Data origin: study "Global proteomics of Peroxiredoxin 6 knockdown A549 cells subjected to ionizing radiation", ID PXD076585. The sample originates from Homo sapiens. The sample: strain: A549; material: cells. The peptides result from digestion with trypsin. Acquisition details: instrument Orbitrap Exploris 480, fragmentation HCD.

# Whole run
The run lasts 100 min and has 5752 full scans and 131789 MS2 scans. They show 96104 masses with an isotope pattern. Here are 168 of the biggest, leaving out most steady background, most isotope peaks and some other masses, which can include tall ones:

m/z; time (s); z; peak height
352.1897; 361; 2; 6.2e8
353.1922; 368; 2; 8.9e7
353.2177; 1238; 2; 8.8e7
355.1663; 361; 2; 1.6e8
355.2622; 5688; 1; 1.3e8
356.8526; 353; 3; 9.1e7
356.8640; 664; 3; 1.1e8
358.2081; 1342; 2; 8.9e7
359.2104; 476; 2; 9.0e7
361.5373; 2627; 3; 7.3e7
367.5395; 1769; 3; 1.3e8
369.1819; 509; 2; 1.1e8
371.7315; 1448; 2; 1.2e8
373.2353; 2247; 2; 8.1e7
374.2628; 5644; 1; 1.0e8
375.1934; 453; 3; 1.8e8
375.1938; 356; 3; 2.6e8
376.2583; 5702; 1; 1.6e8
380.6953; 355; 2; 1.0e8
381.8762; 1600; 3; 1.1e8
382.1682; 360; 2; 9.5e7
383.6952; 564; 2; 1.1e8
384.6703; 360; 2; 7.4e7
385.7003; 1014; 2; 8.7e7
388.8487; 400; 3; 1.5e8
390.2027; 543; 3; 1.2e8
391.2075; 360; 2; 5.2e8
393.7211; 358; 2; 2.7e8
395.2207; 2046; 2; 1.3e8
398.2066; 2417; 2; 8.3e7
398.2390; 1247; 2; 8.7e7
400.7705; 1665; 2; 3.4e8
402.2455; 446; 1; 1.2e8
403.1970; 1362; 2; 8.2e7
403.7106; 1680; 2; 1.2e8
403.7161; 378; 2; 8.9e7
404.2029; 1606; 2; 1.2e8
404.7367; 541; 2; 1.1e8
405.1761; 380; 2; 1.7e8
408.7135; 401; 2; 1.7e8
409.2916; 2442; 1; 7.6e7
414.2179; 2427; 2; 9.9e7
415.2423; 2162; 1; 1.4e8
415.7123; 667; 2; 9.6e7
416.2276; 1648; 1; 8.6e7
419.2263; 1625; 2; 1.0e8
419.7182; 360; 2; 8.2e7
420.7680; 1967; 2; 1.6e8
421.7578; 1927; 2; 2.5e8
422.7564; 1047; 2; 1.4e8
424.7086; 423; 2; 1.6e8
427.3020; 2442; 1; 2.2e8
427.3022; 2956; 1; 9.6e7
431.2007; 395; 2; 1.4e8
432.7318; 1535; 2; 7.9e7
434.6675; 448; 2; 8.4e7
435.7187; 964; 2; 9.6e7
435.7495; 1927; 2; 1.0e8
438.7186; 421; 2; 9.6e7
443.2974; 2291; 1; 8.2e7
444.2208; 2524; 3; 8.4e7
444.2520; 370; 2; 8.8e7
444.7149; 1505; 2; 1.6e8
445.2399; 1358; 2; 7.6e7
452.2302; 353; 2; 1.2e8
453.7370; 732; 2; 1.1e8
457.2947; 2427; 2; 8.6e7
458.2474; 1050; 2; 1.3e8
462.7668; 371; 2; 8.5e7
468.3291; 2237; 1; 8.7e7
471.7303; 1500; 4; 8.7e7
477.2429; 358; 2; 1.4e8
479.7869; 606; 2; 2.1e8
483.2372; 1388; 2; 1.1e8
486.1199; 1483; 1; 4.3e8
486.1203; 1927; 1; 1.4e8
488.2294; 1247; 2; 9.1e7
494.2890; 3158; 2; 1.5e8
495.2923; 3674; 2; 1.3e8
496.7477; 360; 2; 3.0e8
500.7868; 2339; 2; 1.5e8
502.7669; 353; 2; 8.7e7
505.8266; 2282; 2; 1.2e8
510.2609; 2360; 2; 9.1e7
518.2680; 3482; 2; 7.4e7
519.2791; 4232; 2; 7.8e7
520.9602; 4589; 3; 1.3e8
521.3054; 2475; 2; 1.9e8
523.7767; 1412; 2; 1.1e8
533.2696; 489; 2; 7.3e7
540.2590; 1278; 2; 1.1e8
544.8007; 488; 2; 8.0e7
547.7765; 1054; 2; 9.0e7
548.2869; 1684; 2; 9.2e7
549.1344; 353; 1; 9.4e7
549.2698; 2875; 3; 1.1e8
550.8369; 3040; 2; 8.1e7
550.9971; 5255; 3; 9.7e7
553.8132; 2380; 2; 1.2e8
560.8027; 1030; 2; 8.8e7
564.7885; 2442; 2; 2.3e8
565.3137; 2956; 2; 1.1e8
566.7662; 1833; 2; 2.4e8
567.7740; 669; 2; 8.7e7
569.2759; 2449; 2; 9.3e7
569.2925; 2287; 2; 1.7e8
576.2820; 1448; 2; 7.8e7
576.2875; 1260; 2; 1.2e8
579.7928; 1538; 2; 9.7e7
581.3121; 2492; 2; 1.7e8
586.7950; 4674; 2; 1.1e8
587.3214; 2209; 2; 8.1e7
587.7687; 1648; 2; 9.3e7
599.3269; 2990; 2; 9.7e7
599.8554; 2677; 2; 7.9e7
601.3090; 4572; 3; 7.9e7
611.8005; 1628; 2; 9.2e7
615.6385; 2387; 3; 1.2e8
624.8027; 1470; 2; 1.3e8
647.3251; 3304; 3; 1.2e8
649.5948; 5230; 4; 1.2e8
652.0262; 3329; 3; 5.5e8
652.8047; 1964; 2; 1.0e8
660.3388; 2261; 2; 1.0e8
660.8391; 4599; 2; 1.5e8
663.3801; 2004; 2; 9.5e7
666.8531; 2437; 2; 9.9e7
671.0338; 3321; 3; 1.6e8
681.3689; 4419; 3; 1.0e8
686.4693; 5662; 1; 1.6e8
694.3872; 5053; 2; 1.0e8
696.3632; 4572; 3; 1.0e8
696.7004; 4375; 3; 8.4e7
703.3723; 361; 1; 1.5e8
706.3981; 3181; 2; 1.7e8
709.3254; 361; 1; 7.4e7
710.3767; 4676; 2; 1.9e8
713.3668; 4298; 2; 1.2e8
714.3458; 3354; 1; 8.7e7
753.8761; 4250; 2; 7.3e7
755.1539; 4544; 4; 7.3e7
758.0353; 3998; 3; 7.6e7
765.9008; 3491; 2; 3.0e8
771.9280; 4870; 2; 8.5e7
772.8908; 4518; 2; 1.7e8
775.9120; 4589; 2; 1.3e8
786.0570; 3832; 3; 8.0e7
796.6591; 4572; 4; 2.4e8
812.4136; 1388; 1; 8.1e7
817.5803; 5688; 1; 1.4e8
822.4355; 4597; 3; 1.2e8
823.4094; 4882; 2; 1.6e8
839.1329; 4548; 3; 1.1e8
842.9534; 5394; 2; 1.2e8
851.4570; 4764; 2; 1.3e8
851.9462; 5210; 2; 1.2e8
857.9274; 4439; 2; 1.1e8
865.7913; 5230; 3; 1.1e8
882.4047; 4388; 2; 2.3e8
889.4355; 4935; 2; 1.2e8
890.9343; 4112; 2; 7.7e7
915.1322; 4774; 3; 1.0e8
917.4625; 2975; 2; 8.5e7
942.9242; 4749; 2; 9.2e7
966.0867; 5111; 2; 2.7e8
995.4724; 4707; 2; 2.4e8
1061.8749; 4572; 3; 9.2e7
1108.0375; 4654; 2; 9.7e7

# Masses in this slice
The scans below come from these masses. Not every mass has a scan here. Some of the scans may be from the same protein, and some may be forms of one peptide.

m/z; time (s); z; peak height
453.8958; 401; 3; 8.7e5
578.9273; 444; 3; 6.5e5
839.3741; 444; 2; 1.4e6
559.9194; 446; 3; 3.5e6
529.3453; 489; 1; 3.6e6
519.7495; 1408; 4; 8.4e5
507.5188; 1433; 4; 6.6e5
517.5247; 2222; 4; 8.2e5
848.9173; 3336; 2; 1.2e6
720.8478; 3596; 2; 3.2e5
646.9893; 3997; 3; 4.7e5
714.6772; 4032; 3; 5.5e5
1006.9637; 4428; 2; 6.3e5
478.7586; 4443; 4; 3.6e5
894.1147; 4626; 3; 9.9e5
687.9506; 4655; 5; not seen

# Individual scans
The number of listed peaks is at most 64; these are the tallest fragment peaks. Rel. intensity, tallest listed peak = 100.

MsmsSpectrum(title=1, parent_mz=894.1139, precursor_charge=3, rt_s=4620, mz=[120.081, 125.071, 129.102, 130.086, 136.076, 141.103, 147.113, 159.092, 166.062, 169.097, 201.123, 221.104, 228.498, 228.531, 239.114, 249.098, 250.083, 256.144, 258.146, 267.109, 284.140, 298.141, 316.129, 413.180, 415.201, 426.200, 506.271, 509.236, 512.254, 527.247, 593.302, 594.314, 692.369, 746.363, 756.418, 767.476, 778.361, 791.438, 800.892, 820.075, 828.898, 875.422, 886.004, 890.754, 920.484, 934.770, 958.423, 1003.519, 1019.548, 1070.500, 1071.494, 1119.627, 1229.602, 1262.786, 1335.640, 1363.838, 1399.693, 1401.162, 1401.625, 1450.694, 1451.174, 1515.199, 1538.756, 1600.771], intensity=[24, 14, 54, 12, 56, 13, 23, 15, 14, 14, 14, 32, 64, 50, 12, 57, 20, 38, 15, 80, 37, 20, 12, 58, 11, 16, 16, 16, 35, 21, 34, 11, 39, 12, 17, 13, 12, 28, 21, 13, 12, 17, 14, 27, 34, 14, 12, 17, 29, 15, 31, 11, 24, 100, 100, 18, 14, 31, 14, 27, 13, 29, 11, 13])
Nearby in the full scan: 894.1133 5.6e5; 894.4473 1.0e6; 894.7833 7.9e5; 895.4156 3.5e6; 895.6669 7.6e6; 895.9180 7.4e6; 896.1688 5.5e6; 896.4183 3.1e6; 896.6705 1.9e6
Putative peptide: TDGSFVVHDIPSGSYVVEVVSPAYR
Chance of being right: 90%
Source protein: Endoplasmic reticulum membrane protein complex subunit 7 (EMC7, Q9NPA0)
Fragment assignments:
Imm-F	120.081
Imm-Y	136.076
y4	506.271
b10-H2O 2+	527.247
y5	593.302
y6	692.369
y7	791.438
y8	920.484
b9	958.423
y9	1019.548

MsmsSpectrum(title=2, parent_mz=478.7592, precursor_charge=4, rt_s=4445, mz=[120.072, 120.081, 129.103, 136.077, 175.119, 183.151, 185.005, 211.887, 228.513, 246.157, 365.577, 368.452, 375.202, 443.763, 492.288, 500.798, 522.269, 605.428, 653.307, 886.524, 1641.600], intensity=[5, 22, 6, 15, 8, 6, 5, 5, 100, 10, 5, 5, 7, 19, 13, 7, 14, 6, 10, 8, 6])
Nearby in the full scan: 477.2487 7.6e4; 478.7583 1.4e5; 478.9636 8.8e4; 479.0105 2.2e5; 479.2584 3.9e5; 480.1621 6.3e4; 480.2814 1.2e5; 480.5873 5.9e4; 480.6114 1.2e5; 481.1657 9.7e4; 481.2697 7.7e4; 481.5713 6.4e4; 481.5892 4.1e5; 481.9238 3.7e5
Putative peptide: KLRPLYDIPYMFEAR
Chance of being right: 90%
Source protein: Staphylococcal nuclease domain-containing protein 1 (SND1, Q7KZF4)
Fragment assignments:
Imm-F	120.081
Imm-Y	136.077
y1	175.119
y2	246.157
y3	375.202
b7 2+	443.763
y4	522.269
y5	653.307
b7	886.524

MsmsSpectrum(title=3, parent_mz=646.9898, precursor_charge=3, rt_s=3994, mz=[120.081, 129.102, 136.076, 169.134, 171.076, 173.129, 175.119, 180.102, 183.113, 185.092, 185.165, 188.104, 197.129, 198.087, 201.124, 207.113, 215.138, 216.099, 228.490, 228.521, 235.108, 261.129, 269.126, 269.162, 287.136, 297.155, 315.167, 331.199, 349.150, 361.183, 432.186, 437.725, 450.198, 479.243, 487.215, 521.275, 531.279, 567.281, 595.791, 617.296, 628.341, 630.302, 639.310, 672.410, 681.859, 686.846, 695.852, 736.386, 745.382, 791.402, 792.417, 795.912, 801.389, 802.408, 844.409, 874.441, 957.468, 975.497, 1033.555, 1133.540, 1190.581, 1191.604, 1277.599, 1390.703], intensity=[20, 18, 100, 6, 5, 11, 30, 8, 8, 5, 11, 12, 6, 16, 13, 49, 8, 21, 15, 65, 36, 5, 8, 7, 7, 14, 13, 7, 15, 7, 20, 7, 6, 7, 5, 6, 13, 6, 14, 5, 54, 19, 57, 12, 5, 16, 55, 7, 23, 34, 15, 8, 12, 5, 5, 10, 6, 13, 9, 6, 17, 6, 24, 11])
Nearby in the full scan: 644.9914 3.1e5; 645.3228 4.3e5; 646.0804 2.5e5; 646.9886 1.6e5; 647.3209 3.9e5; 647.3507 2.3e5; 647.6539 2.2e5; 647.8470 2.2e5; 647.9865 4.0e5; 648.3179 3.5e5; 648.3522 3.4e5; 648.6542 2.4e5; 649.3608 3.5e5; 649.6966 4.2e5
Putative peptide: not identified

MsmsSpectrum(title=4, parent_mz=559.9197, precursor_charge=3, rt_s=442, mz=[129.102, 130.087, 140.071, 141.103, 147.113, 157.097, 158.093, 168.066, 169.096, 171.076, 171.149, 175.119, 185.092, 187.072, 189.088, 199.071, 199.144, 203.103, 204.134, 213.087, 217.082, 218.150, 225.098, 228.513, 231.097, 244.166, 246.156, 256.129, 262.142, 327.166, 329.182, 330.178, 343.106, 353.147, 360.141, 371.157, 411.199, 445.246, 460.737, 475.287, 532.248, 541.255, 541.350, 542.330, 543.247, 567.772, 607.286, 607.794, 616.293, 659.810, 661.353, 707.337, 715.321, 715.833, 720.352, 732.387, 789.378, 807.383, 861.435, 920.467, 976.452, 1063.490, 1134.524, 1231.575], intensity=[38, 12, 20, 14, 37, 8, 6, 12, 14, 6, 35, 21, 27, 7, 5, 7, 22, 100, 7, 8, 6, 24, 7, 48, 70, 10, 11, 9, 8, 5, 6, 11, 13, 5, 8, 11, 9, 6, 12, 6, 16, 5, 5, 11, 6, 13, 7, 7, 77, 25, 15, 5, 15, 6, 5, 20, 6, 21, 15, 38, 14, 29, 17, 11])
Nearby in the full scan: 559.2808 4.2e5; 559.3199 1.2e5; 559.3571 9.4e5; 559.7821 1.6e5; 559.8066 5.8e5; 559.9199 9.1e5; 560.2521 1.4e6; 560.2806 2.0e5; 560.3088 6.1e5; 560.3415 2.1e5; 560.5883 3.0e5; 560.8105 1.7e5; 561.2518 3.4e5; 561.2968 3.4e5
Putative peptide: TEESPASDEAGEKEAK
Chance of being right: 99%
Source protein: Non-histone chromosomal protein HMG-14 (HMGN1, P05114)
Fragment assignments:
y1-H2O	129.102
y1-NH3	130.087
internal PA-CO	141.103
y1	147.113
internal SP-CO	157.097
internal PA	169.096
internal SP	185.092
internal GE	187.072
internal ES-CO	189.088
internal ES-H2O	199.071
a2	203.103
b2-H2O	213.087
internal ES	217.082
y2	218.150
b2	231.097
internal SPA	256.129
y3-H2O	329.182
b3	360.141
internal PASD	371.157
y4	475.287
y10 2+	532.248
y11 2+	567.772
y12-H2O 2+	607.286
y12 2+	616.293
y13 2+	659.810
y6	661.353
y14-H2O 2+	715.321
y7	732.387
y8	861.435
y9	976.452
y10	1063.490
y11	1134.524
y12	1231.575

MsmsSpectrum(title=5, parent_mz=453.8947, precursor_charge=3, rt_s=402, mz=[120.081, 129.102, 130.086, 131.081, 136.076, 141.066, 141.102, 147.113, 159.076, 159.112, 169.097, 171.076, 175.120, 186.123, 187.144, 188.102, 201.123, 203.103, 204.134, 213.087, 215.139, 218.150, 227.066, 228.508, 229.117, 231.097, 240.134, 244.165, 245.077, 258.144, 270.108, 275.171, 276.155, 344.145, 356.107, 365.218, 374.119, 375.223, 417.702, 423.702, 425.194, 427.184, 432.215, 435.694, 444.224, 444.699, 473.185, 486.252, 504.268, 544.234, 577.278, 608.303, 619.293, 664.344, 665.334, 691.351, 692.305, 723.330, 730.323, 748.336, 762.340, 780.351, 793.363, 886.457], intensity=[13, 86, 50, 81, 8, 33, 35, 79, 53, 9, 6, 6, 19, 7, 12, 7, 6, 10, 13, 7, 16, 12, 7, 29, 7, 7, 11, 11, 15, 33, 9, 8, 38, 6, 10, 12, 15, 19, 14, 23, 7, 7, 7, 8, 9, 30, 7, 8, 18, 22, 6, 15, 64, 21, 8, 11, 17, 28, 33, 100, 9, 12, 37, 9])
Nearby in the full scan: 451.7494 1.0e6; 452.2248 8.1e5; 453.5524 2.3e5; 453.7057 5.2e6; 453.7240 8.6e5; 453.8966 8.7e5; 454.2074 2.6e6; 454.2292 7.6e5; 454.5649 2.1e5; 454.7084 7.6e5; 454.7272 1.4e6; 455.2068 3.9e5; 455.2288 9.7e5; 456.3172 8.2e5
Putative peptide: VSSAEGAAK(+57.02)EEPK
Chance of being right: 20%
Could also be: VSSAEGAAKEE(+57.02)PK - 10%; VSSAEGAAKE(+57.02)EPK - 10%; another sequence or form - 60%
The fragments leave the site open.
Source protein: Non-histone chromosomal protein HMG-14 (HMGN1, P05114), if the peptide is right
Fragment assignments (top candidate):
y1-H2O	129.102
y1-NH3	130.086
y1	147.113
a2	159.112
b2-H2O	169.097
y2	244.165
y8	886.457

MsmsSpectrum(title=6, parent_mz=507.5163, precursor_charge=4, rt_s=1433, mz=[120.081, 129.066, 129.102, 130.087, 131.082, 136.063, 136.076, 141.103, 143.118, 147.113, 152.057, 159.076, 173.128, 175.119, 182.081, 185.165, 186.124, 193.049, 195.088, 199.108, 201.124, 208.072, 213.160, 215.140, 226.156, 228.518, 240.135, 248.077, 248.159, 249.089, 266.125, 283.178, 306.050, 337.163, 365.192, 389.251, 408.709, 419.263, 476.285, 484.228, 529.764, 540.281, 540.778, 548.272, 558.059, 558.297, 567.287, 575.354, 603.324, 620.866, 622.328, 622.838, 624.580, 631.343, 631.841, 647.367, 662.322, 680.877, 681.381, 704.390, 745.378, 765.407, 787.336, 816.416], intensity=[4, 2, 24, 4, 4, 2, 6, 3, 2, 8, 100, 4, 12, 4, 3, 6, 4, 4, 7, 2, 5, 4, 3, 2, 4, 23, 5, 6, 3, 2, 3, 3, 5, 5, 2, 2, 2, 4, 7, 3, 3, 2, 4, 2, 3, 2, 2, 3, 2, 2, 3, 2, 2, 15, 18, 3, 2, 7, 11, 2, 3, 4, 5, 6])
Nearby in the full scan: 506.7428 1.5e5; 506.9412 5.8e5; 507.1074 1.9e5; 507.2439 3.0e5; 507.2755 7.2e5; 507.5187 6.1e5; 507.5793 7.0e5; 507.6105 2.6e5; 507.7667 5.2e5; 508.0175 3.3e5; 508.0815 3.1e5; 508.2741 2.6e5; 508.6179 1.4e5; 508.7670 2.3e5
Putative peptide: GHAAFTSDPKPTIEVSGK(+57.02)K
Chance of being right: 40%
Could also be: another sequence or form - 60%
Source protein: Glutathione reductase, mitochondrial (GSR, P00390), if the peptide is right
Fragment assignments:
Imm-F	120.081
y1-H2O	129.102
y1-NH3	130.087
y1	147.113
b2	195.088
b3	266.125
b4	337.163
y3	389.251
y4	476.285
b5	484.228
y5	575.354
y11 2+	620.866
y6	704.390
b8	787.336

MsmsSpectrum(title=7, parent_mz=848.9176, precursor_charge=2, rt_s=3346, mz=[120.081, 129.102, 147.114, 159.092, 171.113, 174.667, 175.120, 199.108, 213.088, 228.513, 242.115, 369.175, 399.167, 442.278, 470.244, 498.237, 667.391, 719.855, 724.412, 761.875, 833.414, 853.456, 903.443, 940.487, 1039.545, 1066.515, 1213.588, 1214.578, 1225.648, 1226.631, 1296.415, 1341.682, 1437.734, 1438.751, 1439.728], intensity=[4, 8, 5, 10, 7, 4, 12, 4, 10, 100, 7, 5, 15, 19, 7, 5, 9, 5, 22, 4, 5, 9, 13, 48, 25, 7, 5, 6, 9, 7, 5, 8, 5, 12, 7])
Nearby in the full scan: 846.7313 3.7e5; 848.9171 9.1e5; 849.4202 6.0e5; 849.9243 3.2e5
Putative peptide: ASTPDWVSEGPQPGLR
Chance of being right: 99%
Source protein: Mitotic interactor and substrate of PLK1 (MISP, Q8IVT2)
Fragment assignments:
Imm-W	159.092
internal GL	171.113
y1	175.120
internal TP	199.108
internal PD	213.088
b3-H2O	242.115
internal PDW	399.167
y4	442.278
internal PDWV	498.237
y6	667.391
y7	724.412
y8	853.456
y9	940.487

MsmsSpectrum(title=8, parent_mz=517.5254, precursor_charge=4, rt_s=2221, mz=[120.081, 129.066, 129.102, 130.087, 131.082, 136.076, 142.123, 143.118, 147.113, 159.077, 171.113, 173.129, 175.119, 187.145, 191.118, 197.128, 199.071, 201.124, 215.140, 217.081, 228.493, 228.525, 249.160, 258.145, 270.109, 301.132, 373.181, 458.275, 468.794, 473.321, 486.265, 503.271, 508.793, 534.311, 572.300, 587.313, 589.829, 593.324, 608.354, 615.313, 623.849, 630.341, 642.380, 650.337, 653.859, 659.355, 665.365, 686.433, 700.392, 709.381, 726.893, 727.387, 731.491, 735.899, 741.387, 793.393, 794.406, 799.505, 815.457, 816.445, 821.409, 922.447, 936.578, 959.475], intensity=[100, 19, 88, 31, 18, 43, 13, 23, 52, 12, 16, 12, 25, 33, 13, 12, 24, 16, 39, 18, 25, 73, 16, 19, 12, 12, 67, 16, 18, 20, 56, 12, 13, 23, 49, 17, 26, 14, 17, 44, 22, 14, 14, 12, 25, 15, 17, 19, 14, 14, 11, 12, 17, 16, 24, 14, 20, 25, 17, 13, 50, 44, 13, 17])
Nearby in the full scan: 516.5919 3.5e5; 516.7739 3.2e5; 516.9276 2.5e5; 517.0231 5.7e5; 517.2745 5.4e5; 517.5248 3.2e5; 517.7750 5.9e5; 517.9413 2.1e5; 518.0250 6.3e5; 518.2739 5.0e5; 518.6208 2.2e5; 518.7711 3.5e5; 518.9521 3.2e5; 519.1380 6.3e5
Putative peptide: RSELEEQQMHLNVGLRK
Chance of being right: 99%
Source protein: Cytoplasmic dynein 1 heavy chain 1 (DYNC1H1, Q14204)
Fragment assignments:
y1-H2O	129.102
y1-NH3	130.087
y1	147.113
b3	373.181
a4	458.275
y8 2+	468.794
y4	473.321
b4	486.265
y9 2+	534.311
a5	587.313
y10-NH3 2+	589.829
b5	615.313
y11-NH3 2+	653.859
y6	686.433
y12 2+	726.893
y7	799.505
y8	936.578

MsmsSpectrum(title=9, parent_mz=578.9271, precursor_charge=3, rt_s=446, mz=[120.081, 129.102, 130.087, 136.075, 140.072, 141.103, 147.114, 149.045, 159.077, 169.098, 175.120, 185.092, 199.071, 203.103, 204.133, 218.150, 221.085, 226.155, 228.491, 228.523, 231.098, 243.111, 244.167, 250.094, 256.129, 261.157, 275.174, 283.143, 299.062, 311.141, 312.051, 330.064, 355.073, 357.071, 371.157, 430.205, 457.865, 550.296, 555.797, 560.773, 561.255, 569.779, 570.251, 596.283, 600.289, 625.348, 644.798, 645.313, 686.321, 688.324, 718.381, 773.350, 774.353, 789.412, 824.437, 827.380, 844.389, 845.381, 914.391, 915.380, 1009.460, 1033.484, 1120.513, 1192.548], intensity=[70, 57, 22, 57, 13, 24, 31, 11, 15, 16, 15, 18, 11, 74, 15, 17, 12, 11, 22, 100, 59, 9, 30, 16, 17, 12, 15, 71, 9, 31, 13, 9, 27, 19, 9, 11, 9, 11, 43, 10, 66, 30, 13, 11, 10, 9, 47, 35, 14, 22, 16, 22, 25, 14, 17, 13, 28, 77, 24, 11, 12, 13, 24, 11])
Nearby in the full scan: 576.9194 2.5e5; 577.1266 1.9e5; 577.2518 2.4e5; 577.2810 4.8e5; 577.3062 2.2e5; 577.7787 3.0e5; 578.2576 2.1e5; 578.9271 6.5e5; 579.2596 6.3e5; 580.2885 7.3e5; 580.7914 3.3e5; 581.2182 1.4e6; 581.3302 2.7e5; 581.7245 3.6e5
Putative peptide: TEESPASDEAGEK(+57.02)EAK
Chance of being right: 40%
Could also be: TEESPASDEAGE(+57.02)KEAK - 15%; TEESPASDEAGEKE(+57.02)AK - 15%; another sequence or form - 30%
The fragments leave the site open.
Source protein: Non-histone chromosomal protein HMG-14 (HMGN1, P05114), if the peptide is right
Fragment assignments (top candidate):
y1-H2O	129.102
y1-NH3	130.087
y1	147.114
a2	203.103
y2	218.150
b2	231.098
internal SPA	256.129
internal PASD	371.157
y11 2+	596.283
y12 2+	644.798
y13 2+	688.324
y6	718.381
y7	789.412
y9	1033.484
y10	1120.513

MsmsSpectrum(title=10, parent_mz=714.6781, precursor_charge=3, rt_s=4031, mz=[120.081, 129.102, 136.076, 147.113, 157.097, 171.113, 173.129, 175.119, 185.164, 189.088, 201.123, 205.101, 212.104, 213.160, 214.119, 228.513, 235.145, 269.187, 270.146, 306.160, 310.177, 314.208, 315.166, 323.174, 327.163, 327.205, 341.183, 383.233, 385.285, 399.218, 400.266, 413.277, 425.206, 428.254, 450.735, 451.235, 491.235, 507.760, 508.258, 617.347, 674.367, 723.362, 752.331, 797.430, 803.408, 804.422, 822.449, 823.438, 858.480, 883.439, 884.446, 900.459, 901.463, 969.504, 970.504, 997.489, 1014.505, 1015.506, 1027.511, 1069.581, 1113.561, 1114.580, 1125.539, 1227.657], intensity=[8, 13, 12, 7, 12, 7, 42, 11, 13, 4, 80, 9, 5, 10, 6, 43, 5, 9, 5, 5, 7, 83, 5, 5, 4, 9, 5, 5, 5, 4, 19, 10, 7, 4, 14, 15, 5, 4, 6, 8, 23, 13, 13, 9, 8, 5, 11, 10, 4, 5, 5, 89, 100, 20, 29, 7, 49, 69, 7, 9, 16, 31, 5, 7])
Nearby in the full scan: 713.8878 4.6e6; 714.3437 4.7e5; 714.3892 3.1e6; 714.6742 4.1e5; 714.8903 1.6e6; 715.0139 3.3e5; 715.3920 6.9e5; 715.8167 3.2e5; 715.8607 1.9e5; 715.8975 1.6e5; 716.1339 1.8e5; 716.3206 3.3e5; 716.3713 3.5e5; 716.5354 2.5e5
Putative peptide: TMGFC(+57.02)YQILTEPNADPRK selected as M+1
Chance of being right: 35%
Could also be: another sequence or form - 65%
Source protein: Importin-7 (IPO7, O95373), if the peptide is right
Fragment assignments:
Imm-F	120.081
y1-H2O	129.102
Imm-Y	136.076
y1	147.113
a2	205.101
y7 2+	399.218
y3	400.266
y7	797.430
y9	1027.511

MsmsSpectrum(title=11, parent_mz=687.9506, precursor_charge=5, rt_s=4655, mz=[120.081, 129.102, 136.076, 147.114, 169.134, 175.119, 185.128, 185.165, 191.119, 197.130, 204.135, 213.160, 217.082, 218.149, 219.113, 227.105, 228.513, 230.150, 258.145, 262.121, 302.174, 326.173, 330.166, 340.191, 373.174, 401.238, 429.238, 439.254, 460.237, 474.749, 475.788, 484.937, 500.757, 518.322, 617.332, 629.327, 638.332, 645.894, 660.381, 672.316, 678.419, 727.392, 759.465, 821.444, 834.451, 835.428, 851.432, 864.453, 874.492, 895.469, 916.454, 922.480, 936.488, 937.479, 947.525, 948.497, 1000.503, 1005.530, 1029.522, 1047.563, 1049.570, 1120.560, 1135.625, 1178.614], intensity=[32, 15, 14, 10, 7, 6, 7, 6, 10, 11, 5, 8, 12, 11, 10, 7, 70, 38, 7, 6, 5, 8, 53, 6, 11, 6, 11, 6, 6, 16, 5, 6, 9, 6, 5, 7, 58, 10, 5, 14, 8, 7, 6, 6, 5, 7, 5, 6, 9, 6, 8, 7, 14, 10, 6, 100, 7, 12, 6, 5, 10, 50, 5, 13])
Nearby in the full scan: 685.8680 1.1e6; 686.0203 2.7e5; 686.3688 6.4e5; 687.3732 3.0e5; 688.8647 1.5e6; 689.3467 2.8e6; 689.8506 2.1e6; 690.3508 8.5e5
Putative peptide: ITDNDIQSLVLEIEGTNVSTTYITC(+57.02)PADPKK
Chance of being right: 60%
Could also be: another sequence or form - 40%
Source protein: Cilia- and flagella-associated protein 20 (CFAP20, Q9Y6A4), if the peptide is right
Fragment assignments:
y1-H2O	129.102
Imm-Y	136.076
y1	147.114
b2-H2O	197.130
a3	302.174
b3	330.166
y11-H2O 2+	638.332
b6	672.316
y8	916.454
b9	1000.503
y9	1029.522

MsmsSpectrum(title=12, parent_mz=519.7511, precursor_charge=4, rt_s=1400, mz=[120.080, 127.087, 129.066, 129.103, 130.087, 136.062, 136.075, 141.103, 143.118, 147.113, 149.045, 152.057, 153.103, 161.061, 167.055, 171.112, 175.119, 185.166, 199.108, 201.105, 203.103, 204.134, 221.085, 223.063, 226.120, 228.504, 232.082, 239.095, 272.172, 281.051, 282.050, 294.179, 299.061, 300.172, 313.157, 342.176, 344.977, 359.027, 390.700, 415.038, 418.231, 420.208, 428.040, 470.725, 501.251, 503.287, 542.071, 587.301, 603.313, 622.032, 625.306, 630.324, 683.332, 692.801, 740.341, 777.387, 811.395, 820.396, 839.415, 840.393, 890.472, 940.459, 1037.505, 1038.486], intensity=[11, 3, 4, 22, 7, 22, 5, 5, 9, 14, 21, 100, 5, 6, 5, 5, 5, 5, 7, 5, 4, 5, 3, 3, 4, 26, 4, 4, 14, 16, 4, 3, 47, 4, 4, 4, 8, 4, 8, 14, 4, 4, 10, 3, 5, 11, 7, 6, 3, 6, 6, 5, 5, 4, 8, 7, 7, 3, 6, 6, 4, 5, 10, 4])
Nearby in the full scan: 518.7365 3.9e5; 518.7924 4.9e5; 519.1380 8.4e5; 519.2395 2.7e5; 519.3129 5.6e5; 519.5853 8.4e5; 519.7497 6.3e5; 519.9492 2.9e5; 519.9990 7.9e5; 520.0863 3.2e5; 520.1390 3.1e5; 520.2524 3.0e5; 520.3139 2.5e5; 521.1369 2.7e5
Putative peptide: AGPAKEQEPMPTVDSHEPR
Chance of being right: 90%
Source protein: Jupiter microtubule associated homolog 2 (JPT2, Q9H910)
Fragment assignments:
b2	129.066
y1	175.119
b3	226.120
y2	272.172
y5 2+	313.157
y7 2+	420.208
y8 2+	470.725
y5	625.306
y6	740.341
b8	811.395
y7	839.415
y8	940.459
y9	1037.505

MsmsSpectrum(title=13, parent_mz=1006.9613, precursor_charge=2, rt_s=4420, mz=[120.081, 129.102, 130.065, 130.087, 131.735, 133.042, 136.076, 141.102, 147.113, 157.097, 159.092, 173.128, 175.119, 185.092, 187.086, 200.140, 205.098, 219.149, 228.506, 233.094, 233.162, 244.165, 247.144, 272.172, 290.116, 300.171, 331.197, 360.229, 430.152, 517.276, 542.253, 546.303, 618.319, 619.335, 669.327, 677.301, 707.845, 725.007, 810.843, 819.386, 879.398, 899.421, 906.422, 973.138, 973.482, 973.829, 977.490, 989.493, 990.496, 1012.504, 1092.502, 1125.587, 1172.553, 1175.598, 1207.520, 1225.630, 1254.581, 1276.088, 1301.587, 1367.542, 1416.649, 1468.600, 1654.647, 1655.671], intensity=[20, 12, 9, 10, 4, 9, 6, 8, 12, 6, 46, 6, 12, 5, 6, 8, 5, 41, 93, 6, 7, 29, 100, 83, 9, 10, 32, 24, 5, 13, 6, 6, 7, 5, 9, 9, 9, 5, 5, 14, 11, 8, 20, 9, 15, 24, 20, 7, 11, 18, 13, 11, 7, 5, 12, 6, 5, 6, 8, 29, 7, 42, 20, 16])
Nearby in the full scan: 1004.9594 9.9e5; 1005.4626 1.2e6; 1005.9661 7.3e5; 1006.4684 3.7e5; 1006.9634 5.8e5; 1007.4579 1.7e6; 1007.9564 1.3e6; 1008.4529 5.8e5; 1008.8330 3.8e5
Putative peptide: TMGFC(+57.02)YQILTEPNADPR
Chance of being right: 99%
Source protein: Importin-7 (IPO7, O95373)
Fragment assignments:
Imm-F	120.081
Imm-C(cam)	133.042
Imm-Y	136.076
y1	175.119
a2	205.098
b2	233.094
y2	272.172
b3	290.116
y11-H2O 2+	618.319
y6	669.327
y8	899.421
y9	1012.504
y10	1125.587

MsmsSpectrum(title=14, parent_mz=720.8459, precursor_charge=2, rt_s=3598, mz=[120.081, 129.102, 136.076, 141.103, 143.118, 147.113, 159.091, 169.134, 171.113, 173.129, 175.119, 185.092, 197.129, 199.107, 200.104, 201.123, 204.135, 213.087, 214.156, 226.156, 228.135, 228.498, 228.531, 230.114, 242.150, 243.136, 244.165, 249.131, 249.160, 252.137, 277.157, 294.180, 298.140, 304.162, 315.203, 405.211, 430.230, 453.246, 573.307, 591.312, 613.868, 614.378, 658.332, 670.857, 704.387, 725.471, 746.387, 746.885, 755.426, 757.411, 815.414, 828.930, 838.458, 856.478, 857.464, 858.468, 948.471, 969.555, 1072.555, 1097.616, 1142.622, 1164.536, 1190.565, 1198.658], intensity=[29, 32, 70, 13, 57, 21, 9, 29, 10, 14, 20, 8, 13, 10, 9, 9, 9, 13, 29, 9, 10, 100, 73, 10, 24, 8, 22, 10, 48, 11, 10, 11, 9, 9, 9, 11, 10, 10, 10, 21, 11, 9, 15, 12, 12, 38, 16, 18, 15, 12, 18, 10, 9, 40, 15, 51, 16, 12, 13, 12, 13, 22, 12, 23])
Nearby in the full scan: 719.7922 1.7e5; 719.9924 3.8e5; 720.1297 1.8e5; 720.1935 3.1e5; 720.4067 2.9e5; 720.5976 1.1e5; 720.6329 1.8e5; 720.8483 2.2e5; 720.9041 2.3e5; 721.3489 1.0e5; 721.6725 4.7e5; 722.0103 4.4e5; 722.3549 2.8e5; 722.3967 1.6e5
Putative peptide: LYSEDELPAEFK
Chance of being right: 99%
Source protein: Cilia- and flagella-associated protein 20 (CFAP20, Q9Y6A4)
Fragment assignments:
Imm-F	120.081
y1-H2O	129.102
Imm-Y	136.076
y1	147.113
a2	249.160
b2	277.157
y2	294.180
internal PAE	298.140
y3-H2O	405.211
y5-H2O	573.307
y5	591.312
y6	704.387
y7-H2O	815.414
y8	948.471
y10	1164.536

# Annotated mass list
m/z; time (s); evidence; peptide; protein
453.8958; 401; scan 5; VSSAEGAAK(+57.02)EEPK (only a guess); HMGN1, if the peptide is right
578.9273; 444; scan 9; TEESPASDEAGEK(+57.02)EAK (only a guess); HMGN1, if the peptide is right
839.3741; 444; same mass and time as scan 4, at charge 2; TEESPASDEAGEKEAK; HMGN1
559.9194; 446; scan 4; TEESPASDEAGEKEAK; HMGN1
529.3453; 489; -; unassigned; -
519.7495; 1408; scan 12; AGPAKEQEPMPTVDSHEPR; JPT2
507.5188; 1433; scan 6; GHAAFTSDPKPTIEVSGK(+57.02)K (only a guess); GSR, if the peptide is right
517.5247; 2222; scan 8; RSELEEQQMHLNVGLRK; DYNC1H1
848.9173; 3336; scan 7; ASTPDWVSEGPQPGLR; MISP
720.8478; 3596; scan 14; LYSEDELPAEFK; CFAP20
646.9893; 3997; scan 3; unassigned; -
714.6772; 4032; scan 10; TMGFC(+57.02)YQILTEPNADPRK selected as M+1 (only a guess); IPO7, if the peptide is right
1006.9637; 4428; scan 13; TMGFC(+57.02)YQILTEPNADPR; IPO7
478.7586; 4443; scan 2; KLRPLYDIPYMFEAR; SND1
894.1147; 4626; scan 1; TDGSFVVHDIPSGSYVVEVVSPAYR; EMC7
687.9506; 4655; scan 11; ITDNDIQSLVLEIEGTNVSTTYITC(+57.02)PADPKK (uncertain); CFAP20, if the peptide is right